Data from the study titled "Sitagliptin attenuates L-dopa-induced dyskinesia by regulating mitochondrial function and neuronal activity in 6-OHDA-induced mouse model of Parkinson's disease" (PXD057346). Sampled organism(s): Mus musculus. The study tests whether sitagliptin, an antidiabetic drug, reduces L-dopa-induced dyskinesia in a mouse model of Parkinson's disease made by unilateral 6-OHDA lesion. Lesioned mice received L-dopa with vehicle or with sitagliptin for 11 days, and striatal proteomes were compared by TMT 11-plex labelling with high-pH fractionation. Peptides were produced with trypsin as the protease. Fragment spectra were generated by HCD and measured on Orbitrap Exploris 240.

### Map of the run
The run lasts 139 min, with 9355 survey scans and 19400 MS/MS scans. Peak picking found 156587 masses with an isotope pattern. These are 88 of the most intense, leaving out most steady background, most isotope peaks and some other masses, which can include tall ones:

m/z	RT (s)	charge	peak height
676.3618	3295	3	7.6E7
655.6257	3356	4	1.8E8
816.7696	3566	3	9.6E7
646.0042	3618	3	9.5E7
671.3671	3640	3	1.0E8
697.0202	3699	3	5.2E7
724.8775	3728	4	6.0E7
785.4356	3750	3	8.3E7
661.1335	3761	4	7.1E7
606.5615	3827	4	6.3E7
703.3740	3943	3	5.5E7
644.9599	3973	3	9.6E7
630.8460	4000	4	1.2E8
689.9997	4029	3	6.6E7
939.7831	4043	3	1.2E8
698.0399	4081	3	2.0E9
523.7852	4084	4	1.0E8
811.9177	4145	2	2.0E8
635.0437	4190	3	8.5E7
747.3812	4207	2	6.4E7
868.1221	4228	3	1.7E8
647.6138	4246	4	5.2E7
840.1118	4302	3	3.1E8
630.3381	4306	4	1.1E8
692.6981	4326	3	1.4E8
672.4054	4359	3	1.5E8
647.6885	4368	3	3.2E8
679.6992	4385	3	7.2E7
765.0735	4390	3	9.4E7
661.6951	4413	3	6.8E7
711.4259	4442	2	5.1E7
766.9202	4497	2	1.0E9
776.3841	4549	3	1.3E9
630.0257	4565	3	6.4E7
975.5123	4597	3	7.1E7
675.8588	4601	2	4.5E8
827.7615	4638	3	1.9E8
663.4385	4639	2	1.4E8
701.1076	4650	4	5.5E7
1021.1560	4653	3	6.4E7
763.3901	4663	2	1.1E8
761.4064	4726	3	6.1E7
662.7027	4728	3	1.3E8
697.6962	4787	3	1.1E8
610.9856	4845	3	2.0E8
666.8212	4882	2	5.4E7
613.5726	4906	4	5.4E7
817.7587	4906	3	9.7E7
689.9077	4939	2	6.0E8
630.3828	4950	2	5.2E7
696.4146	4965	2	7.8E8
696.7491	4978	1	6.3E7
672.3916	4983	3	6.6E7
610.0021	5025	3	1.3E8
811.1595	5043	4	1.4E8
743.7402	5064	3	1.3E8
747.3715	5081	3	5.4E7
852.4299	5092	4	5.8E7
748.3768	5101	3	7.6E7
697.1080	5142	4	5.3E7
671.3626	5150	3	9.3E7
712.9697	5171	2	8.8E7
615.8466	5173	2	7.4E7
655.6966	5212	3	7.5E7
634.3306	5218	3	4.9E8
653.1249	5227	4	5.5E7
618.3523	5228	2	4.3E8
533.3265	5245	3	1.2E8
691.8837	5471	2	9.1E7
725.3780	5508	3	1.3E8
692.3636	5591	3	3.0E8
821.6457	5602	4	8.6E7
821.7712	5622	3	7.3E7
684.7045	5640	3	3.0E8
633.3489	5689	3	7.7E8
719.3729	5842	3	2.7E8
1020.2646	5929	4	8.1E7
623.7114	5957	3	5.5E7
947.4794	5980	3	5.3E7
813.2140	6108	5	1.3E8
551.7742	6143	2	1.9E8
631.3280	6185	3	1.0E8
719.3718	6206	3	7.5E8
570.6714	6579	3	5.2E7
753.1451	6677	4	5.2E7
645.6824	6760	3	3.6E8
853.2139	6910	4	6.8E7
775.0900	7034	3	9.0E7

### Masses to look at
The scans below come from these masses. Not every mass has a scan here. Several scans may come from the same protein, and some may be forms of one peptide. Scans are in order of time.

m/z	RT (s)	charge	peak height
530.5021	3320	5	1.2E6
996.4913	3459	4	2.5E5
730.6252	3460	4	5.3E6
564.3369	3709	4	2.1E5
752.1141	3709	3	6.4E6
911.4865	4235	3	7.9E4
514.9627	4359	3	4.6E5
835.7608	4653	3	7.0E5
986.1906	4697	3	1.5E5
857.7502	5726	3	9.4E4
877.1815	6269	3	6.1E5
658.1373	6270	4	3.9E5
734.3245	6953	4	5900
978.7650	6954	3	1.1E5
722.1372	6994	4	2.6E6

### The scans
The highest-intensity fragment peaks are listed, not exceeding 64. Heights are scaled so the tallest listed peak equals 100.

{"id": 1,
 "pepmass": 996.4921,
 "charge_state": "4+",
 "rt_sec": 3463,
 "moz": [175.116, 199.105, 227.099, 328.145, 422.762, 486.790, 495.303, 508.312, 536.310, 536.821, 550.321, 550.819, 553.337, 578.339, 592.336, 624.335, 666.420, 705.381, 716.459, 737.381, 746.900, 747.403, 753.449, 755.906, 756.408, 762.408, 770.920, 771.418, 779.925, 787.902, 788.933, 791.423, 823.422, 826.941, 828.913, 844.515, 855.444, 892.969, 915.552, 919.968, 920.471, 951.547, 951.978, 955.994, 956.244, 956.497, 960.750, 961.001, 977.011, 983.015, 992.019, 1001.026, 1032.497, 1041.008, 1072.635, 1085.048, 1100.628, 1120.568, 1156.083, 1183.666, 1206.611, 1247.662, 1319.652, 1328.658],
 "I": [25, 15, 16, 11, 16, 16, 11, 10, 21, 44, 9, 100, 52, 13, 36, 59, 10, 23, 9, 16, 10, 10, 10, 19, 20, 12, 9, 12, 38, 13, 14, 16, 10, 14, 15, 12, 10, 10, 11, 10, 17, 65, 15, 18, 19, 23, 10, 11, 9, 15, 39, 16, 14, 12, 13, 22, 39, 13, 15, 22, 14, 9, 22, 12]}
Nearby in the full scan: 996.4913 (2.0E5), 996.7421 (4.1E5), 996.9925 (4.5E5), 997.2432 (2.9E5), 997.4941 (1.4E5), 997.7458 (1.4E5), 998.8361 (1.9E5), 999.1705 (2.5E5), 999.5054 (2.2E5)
Candidates:
- [TMT6plex]-K[TMT6plex]EQAGQM[Oxidation]PETAAGEPTPEPPRTSS[Phospho]PTSLPPLAR (confidence 85%)
- [TMT6plex]-K[TMT6plex]EQAGQM[Oxidation]PETAAGEPTPEPPRTS[Phospho]SPTSLPPLAR (confidence 10%)
The doubt is over which residue is modified.
Protein: Eukaryotic translation initiation factor 4 gamma 3 (Eif4g3, Q80XI3)
Peak assignments for the first candidate:
175.12,y1
199.11,internal-PT
227.10,internal-PE
328.15,internal-PET
422.76,b3^2
486.79,b5^2
536.31,y5-17
550.82,b6^2
553.34,y5
624.34,b7^2
666.42,y6
716.46,b2
737.38,b9^2
753.45,y7
779.93,y15-98^2
787.90,b10^2
823.42,b11^2
828.91,y15^2
844.52,b3
892.97,y17-98^2
915.55,b4
951.55,y9
951.98,b14^2
992.02,y19-98^2
1032.50,y19-17^2
1041.01,y19^2
1072.64,a6
1085.05,y21-98^2
1100.63,b6
1120.57,y22-98^2
1156.08,y23-98^2
1183.67,b7-64
1206.61,y24-98^2
1247.66,b7
1319.65,y26-98^2

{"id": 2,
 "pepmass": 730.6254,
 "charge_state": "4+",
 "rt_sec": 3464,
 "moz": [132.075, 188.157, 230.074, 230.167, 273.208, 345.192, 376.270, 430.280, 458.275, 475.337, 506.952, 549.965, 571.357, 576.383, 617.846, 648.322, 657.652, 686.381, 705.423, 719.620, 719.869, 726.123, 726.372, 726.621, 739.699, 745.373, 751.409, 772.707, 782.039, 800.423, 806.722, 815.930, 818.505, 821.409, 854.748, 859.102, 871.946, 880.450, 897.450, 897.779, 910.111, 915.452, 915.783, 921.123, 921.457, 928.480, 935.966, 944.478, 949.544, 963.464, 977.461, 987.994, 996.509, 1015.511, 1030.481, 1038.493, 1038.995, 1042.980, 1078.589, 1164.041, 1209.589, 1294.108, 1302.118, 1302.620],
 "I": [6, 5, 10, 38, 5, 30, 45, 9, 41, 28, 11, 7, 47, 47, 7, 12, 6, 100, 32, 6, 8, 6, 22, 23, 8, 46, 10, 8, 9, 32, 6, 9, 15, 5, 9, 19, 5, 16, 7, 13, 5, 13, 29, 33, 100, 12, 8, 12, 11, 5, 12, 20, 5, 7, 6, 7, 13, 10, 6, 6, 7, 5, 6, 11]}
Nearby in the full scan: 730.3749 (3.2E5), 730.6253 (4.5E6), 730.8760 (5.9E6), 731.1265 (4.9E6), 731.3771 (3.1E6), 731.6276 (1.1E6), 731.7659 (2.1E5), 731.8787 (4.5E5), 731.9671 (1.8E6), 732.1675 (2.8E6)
Candidates:
- [TMT6plex]-DLLDNQSQEEQRREMLETVK[TMT6plex] (confidence 99%)
Protein: Eukaryotic translation initiation factor 4 gamma 3 (Eif4g3, Q80XI3)
Peak assignments:
230.07,internal-DN
230.17,intact tag
345.19,b1
376.27,y1
430.28,a2
458.28,b2
475.34,y2
506.95,y10^3
549.97,y11^3
571.36,b3
576.38,y3
617.85,y8^2
657.65,b14^3
686.38,b4
705.42,y4
726.12,parent-18^4
726.37,parent-17^4
726.62,parent-17^4 13C
745.37,y16^3
751.41,y10-17^2
782.04,b17^3
800.42,b5
815.93,y11-17^2
818.51,y5
821.41,y18^3
859.10,y19^3
880.45,y12-17^2
921.46,b13^2
928.48,b6
944.48,y13-17^2
949.54,y6
977.46,b14-17^2
987.99,y14-17^2
996.51,y14^2
1015.51,b7
1042.98,b15-17^2
1078.59,y7
1164.04,b17-17^2

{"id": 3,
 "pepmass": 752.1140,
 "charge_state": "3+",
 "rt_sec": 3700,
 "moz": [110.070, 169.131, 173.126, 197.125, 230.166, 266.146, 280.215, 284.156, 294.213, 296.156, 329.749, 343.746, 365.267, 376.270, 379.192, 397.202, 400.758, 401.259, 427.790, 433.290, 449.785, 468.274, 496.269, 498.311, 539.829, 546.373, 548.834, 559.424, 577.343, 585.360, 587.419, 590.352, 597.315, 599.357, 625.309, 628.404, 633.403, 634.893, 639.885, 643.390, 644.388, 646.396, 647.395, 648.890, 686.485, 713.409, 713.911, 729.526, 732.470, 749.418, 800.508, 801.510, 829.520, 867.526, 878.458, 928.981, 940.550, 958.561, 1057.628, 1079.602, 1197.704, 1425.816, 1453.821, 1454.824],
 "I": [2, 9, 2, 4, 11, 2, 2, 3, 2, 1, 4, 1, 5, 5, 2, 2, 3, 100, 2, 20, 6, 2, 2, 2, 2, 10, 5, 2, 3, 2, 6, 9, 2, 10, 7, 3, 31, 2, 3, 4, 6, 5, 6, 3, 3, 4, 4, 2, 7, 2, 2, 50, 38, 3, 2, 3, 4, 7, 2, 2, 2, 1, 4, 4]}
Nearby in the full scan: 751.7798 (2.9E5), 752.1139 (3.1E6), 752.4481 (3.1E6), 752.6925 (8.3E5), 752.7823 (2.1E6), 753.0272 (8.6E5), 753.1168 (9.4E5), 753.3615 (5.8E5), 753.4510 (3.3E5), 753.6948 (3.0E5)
Candidates:
- [TMT6plex]-K[TMT6plex]VDPPTTVEPVSLGK[TMT6plex] (confidence 99%)
Protein: G protein-regulated inducer of neurite outgrowth 1 (Gprin1, Q3UNH4)
Peak assignments:
169.13,internal-PV-28
197.13,internal-PV
230.17,intact tag
266.15,internal-PVS-18
284.16,internal-PVS
294.21,b1^2
296.16,internal-PPT
343.75,b2^2
376.27,y1
397.20,internal-PPTT
401.26,b3^2
433.29,y2
449.79,b4^2
496.27,internal-PPTTV
498.31,b5^2
539.83,b6-18^2
546.37,y3
548.83,b6^2
559.42,a1
587.42,b1
590.35,b7-18^2
599.36,b7^2
625.31,internal-PPTTVE
633.40,y4
639.89,b8-18^2
648.89,b8^2
686.49,b2
713.41,b9^2
713.91,b9^2 13C
732.47,y5
801.51,b3
829.52,y6
940.55,y7-18
958.56,y7
1057.63,y8
1197.70,b7
1425.82,b9
1453.82,y12
1454.82,y12 13C

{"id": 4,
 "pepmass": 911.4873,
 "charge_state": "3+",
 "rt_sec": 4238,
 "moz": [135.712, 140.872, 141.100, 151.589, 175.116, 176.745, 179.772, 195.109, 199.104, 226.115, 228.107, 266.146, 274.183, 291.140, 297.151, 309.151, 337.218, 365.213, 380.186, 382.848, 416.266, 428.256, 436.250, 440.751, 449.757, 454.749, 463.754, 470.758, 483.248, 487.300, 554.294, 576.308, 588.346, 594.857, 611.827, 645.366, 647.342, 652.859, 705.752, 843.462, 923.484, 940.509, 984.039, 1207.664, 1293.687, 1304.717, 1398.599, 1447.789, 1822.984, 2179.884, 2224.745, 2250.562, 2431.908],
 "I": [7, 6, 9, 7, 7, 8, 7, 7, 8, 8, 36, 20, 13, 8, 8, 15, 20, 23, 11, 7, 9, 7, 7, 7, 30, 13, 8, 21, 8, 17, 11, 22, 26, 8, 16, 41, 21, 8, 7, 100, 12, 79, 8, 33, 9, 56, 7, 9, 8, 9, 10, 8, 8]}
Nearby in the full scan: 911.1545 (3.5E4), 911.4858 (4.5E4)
Candidates:
- [TMT6plex]-SVATGPM[Oxidation]TPQAAAPPAVPPVFPEVR (confidence 90%)
Protein: G protein-regulated inducer of neurite outgrowth 1 (Gprin1, Q3UNH4)
Peak assignments:
175.12,y1
195.11,internal-PP
199.10,internal-TP
226.12,internal-PQ
266.15,internal-APP
274.18,y2
297.15,internal-PQA
365.21,internal-PPAV
416.27,b2
470.76,y8^2
483.25,y4-17
487.30,b3
588.35,b4
645.37,b5
647.34,y5
652.86,y12^2
843.46,y7
923.48,y8-17
940.51,y8
1207.66,y11
1293.69,b12-64
1304.72,y12

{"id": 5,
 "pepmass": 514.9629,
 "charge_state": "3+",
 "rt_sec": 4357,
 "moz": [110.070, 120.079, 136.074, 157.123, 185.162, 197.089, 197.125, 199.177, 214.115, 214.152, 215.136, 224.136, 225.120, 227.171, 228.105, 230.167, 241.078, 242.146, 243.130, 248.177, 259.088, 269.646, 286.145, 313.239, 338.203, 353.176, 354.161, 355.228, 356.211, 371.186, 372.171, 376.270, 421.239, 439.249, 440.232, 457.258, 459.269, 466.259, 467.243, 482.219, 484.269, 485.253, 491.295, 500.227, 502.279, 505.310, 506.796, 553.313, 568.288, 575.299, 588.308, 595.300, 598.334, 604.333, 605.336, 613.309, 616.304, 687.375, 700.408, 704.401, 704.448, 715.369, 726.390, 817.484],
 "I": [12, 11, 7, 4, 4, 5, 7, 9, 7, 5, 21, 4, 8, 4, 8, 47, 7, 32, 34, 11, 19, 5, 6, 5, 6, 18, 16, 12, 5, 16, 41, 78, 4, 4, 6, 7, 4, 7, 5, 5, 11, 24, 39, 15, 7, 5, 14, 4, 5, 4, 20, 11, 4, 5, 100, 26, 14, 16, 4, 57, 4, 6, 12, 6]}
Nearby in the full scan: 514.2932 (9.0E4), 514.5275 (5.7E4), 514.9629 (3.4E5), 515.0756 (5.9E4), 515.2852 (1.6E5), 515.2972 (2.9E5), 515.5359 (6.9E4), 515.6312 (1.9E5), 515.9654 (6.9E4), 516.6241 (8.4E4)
Candidates:
- IEELQLIVNDK[TMT6plex] (confidence 99%)
Protein: 26S proteasome regulatory subunit 8 (Psmc5, P62196)
Peak assignments:
199.18,internal-LI-28
214.12,internal-VN
214.15,internal-LQ-28
215.14,a2
225.12,b2-18
227.17,internal-LI
230.17,intact tag
241.08,internal-EE-18
242.15,internal-LQ
243.13,b2
259.09,internal-EE
353.18,internal-ELQ-18
354.16,b3-18
355.23,internal-LQL
371.19,internal-ELQ
372.17,b3
376.27,y1
457.26,a4
467.24,b4-18
484.27,internal-ELQL
485.25,b4
491.30,y2
500.23,internal-EELQ
588.31,y3-17
595.30,b5-18
605.34,y3
613.31,b5
687.38,y4-17
704.40,y4
726.39,b6
817.48,y5

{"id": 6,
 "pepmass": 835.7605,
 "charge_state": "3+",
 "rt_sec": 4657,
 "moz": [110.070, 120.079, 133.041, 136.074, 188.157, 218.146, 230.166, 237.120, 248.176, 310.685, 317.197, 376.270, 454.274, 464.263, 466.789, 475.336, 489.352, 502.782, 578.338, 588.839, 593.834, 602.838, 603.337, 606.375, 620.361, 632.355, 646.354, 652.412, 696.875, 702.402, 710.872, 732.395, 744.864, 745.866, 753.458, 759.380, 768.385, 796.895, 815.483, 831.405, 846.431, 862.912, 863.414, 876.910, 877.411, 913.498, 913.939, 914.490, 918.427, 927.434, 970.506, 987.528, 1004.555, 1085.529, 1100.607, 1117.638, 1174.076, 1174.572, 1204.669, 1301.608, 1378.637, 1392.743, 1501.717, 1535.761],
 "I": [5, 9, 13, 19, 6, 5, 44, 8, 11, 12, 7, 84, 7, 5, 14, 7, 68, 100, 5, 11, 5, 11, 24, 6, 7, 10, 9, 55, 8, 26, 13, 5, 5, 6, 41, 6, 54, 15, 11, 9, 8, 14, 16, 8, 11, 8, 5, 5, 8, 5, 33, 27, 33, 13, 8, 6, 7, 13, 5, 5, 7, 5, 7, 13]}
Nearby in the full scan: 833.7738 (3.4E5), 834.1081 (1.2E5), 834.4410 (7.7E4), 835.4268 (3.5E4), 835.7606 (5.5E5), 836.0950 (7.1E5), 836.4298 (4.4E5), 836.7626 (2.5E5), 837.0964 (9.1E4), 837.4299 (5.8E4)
Candidates:
- [TMT6plex]-SFRVLGDLSSEDGC[Carbamidomethyl]TYLK[TMT6plex] (confidence 99%)
Protein: Methylcrotonoyl-CoA carboxylase subunit alpha, mitochondrial (Mccc1, Q99MR8)
Peak assignments:
120.08,imm F
133.04,imm C(cam)
136.07,imm Y
230.17,intact tag
310.69,b3^2
317.20,b1
376.27,y1
464.26,b2
489.35,y2
502.78,b7^2
593.83,b9-18^2
602.84,b9^2
603.34,b3-17
620.36,b3
646.35,b10^2
652.41,y3
702.40,b4-17
710.87,b11^2
753.46,y4
759.38,b12-18^2
768.39,b12^2
796.90,b13^2
815.48,b5-17
876.91,b14^2
877.41,b14^2 13C
918.43,b15-18^2
927.43,b15^2
970.51,y6
987.53,b7-17
1004.56,b7
1085.53,y7
1100.61,b8-17
1117.64,b8
1204.67,b9
1301.61,y9
1501.72,y11
1535.76,b12

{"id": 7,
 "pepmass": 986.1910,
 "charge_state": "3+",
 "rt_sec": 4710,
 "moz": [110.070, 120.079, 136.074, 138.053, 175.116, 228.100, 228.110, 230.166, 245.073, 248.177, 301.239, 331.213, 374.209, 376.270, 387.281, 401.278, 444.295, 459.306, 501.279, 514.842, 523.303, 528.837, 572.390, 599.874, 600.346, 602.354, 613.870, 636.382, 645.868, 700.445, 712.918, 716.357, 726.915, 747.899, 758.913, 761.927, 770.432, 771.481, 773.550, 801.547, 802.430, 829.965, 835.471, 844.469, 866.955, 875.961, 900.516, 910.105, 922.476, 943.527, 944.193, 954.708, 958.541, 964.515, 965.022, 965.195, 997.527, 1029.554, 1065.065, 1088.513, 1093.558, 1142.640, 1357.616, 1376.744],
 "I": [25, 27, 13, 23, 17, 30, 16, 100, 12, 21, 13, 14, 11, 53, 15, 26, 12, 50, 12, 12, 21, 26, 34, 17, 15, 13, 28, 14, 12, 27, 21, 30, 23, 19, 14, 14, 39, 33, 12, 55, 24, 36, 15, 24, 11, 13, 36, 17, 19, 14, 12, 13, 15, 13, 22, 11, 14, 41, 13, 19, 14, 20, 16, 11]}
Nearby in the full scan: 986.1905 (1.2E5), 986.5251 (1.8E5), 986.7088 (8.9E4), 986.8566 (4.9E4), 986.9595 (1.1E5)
Candidates:
- [TMT6plex]-TLK[TMT6plex]PGTM[Oxidation]SPESFLEEAQIM[Oxidation]K[TMT6plex] (confidence 99%)
Protein: Tyrosine-protein kinase Fyn (Fyn, P39688)
Peak assignments:
120.08,imm F
230.17,intact tag
331.21,b1
374.21,y4-17^2
376.27,y1
401.28,b3^2
444.30,b2
459.31,y2-64
523.30,y2
528.84,b6^2
572.39,y3-64
602.35,b7^2
636.38,y3
645.87,b8^2
700.45,y4-64
758.91,b10^2
771.48,y5-64
773.55,a3
801.55,b3
802.43,b11^2
835.47,y5
866.96,b12-18^2
875.96,b12^2
900.52,y6-64
964.52,y6
1093.56,y7
1142.64,y8-64
1376.74,y10-64

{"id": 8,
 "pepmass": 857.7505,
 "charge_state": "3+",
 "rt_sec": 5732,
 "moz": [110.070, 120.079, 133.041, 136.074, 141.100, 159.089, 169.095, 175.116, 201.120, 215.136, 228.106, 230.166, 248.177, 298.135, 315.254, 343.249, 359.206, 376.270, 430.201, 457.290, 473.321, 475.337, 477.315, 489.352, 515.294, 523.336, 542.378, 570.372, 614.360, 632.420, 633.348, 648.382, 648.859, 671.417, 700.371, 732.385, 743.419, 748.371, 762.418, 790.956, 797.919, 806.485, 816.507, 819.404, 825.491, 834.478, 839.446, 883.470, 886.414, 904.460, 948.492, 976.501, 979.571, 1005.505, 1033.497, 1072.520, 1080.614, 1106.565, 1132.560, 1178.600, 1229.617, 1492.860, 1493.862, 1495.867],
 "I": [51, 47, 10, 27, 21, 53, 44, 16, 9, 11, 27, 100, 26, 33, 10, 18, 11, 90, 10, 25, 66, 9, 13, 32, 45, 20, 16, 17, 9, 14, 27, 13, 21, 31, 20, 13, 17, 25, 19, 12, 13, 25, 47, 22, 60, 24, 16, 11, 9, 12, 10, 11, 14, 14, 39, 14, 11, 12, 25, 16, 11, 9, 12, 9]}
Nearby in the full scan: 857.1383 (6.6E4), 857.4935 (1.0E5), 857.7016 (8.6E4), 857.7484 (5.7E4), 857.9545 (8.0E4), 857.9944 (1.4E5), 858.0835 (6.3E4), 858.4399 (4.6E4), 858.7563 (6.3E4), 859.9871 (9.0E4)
Candidates:
- [TMT6plex]-LGN[Deamidated]GQFGEVWM[Oxidation]GTWNGNTK[TMT6plex] (confidence 90%)
- [TMT6plex]-LGN[Deamidated]GQFGEVW[Oxidation]MGTWNGNTK[TMT6plex] (confidence 10%)
The doubt is over which residue is modified.
Protein: Tyrosine-protein kinase Fyn (Fyn, P39688)
Peak assignments for the first candidate:
120.08,imm F
159.09,imm W
230.17,intact tag
315.25,a1
343.25,b1
376.27,y1
477.32,y2
515.29,b3
648.38,y4
700.37,b5
762.42,y5
904.46,b7
948.49,y6
1005.51,a8
1033.50,b8
1106.57,y8
1132.56,b9

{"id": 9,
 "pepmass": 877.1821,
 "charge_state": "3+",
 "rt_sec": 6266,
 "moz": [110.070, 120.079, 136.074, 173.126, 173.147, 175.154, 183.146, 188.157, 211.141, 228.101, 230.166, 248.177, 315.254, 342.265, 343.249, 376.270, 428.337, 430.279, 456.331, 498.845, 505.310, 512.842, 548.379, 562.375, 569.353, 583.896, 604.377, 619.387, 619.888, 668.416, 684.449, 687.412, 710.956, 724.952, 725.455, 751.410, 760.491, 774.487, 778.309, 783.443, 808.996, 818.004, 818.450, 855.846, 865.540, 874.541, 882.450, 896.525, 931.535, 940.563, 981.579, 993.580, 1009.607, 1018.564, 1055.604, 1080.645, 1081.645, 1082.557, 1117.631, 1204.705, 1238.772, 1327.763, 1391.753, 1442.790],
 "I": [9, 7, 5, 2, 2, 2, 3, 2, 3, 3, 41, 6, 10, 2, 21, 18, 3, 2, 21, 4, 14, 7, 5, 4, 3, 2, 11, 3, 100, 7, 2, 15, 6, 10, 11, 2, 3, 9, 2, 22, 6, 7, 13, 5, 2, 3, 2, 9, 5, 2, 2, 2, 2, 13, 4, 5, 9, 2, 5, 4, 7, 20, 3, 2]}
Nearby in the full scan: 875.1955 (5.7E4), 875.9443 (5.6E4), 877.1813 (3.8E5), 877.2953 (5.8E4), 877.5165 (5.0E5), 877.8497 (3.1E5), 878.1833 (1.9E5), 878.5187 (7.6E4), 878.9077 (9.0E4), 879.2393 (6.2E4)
Candidates:
- [TMT6plex]-ILPNK[TMT6plex]VDPLVSLMM[Oxidation]VEK[TMT6plex] (confidence 95%)
- [TMT6plex]-ILPNK[TMT6plex]VDPLVSLM[Oxidation]MVEK[TMT6plex] (confidence 5%)
The doubt is over which residue is modified.
Protein: 26S proteasome regulatory subunit 8 (Psmc5, P62196)
Peak assignments for the first candidate:
183.15,internal-LP-28
211.14,internal-LP
230.17,intact tag
315.25,a1
343.25,b1
376.27,y1
428.34,a2
456.33,b2
505.31,y2
512.84,b5^2
562.38,b6^2
569.35,internal-PNK[TMT6plex]
604.38,y3
619.89,b7^2
668.42,b8^2
687.41,y4-64
724.95,b9^2
725.46,b9^2 13C
751.41,y4
774.49,b10^2
783.44,internal-PNK[TMT6plex]VD
809.00,b11-18^2
818.00,b11^2
818.45,y5-64
855.85,parent-64^3
865.54,b12-18^2
874.54,b12^2
882.45,y5
931.54,y6-64
1018.56,y7-64
1082.56,y7
1117.63,y8-64
1238.77,b7
1327.76,y10-64
1391.75,y10
1442.79,y11-64

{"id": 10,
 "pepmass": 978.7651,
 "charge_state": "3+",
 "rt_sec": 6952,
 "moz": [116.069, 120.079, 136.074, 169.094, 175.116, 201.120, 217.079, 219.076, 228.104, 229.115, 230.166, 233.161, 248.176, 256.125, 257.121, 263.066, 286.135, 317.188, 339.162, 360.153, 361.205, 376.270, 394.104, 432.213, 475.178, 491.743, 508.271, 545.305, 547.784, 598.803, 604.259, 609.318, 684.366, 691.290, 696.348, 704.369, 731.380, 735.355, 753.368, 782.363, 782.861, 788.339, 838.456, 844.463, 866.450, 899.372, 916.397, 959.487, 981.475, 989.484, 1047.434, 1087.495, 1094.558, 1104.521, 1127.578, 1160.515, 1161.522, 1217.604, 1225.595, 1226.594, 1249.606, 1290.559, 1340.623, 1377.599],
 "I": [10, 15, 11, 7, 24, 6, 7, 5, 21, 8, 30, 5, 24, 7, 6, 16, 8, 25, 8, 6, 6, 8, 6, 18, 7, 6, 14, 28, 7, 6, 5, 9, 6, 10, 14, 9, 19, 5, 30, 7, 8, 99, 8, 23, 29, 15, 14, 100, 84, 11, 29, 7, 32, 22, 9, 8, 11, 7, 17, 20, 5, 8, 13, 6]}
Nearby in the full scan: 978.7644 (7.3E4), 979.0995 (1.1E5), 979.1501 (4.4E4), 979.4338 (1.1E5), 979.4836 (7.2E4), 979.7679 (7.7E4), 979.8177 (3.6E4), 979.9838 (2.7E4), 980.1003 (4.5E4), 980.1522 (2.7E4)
Candidates:
- [TMT6plex]-MFTSGIDLMDM[Oxidation]ASELMQPSGDDAAR (confidence 98%)
Protein: Delta(3,5)-Delta(2,4)-dienoyl-CoA isomerase, mitochondrial (Ech1, O35459)
Peak assignments:
120.08,imm F
175.12,y1
201.12,internal-ID-28
217.08,internal-SE
219.08,internal-M[Oxidation]A
229.12,internal-ID
230.17,intact tag
263.07,internal-DM[Oxidation]
286.14,internal-GID
317.19,y3
360.15,internal-DLM
361.21,b1
394.10,internal-MDM[Oxidation]
432.21,y4
475.18,internal-DLMD
508.27,b2
604.26,y6
609.32,b3
691.29,y7
696.35,b4
735.36,b5-18
753.37,b5
788.34,y8
838.46,a6
866.45,b6
899.37,y9-17
916.40,y9
981.48,b7
1047.43,y10
1094.56,b8
1160.52,y11
1225.60,b9
1226.59,b9 13C
1340.62,b10

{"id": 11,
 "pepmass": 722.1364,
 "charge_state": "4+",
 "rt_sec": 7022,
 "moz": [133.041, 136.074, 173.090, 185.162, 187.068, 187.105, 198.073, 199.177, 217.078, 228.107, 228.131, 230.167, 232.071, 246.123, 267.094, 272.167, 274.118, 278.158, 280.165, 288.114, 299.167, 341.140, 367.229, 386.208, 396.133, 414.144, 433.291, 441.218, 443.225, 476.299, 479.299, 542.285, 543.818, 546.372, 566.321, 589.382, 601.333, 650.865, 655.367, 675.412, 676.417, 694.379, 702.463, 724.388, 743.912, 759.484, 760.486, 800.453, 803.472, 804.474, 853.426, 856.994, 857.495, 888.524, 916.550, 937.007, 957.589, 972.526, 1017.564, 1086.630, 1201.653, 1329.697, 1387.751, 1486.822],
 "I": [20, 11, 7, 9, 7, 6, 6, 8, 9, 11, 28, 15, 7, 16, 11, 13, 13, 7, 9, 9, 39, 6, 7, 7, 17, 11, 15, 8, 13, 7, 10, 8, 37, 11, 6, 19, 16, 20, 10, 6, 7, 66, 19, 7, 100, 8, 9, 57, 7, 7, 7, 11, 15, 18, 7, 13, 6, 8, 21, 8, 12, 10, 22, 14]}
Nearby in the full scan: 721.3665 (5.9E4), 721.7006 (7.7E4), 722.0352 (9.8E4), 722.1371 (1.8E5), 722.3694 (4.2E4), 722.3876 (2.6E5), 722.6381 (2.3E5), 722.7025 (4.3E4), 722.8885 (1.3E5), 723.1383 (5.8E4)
Candidates:
- INALTAASEAAC[Carbamidomethyl]LIVSVDETIK[TMT6plex]NPR (confidence 99%)
Protein: T-complex protein 1 subunit eta (Cct7, P80313)
Peak assignments:
133.04,imm C(cam)
173.09,internal-TA
187.11,internal-VS
217.08,internal-SE
228.13,b2
230.17,intact tag
232.07,internal-AC[Carbamidomethyl]
246.12,internal-C[Carbamidomethyl]L-28
272.17,y2
274.12,internal-C[Carbamidomethyl]L
288.11,internal-ASE
299.17,b3
386.21,y3
479.30,y6^2
543.82,y7^2
566.32,b6-18
601.33,y8^2
650.87,y9^2
655.37,b7
694.38,y10^2
724.39,b8-18
743.91,y11^2
800.45,y12^2
853.43,b9-18
856.99,y13^2
857.50,y13^2 13C
937.01,y14^2
957.59,y6
972.53,y15^2
1086.63,y7
1201.65,y8
1329.70,y23^2
1387.75,y10
1486.82,y11

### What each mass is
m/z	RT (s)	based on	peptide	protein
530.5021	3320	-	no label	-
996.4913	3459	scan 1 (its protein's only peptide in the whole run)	[TMT6plex]-K[TMT6plex]EQAGQM[Oxidation]PETAAGEPTPEPPRTSS[Phospho]PTSLPPLAR (site uncertain)	Eif4g3 (rests on one peptide)
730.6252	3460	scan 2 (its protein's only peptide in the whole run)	[TMT6plex]-DLLDNQSQEEQRREMLETVK[TMT6plex]	Eif4g3 (rests on one peptide)
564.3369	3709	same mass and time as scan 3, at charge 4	[TMT6plex]-K[TMT6plex]VDPPTTVEPVSLGK[TMT6plex]	Gprin1
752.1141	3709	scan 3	[TMT6plex]-K[TMT6plex]VDPPTTVEPVSLGK[TMT6plex]	Gprin1
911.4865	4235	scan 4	[TMT6plex]-SVATGPM[Oxidation]TPQAAAPPAVPPVFPEVR	Gprin1
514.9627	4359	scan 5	IEELQLIVNDK[TMT6plex]	Psmc5
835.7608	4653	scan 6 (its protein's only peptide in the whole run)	[TMT6plex]-SFRVLGDLSSEDGC[Carbamidomethyl]TYLK[TMT6plex]	Mccc1 (rests on one peptide)
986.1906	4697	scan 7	[TMT6plex]-TLK[TMT6plex]PGTM[Oxidation]SPESFLEEAQIM[Oxidation]K[TMT6plex]	Fyn
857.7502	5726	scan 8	[TMT6plex]-LGN[Deamidated]GQFGEVWM[Oxidation]GTWNGNTK[TMT6plex] (site uncertain)	Fyn
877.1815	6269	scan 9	[TMT6plex]-ILPNK[TMT6plex]VDPLVSLMM[Oxidation]VEK[TMT6plex] (site uncertain)	Psmc5
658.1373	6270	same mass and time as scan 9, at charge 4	[TMT6plex]-ILPNK[TMT6plex]VDPLVSLMM[Oxidation]VEK[TMT6plex] (site uncertain)	Psmc5
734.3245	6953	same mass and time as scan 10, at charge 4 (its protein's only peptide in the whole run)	[TMT6plex]-MFTSGIDLMDM[Oxidation]ASELMQPSGDDAAR	Ech1 (rests on one peptide)
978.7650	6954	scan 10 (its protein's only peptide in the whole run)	[TMT6plex]-MFTSGIDLMDM[Oxidation]ASELMQPSGDDAAR	Ech1 (rests on one peptide)
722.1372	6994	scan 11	INALTAASEAAC[Carbamidomethyl]LIVSVDETIK[TMT6plex]NPR	Cct7

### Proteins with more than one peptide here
- Scans 1 and 2: 2 peptides of Eukaryotic translation initiation factor 4 gamma 3 (Eif4g3, Q80XI3). These scans cover residues 244-276 and 1153-1172 of its 1579 residues.
- Scans 3 and 4: 2 peptides of G protein-regulated inducer of neurite outgrowth 1 (Gprin1, Q3UNH4). These scans cover residues 601-615 and 788-812 of its 932 residues.
- Scans 5 and 9: 2 peptides of 26S proteasome regulatory subunit 8 (Psmc5, P62196). These scans cover residues 28-38 and 126-142 of its 406 residues.
- Scans 7 and 8: 2 peptides of Tyrosine-protein kinase Fyn (Fyn, P39688). These scans cover residues 277-295 and 300-319 of its 537 residues.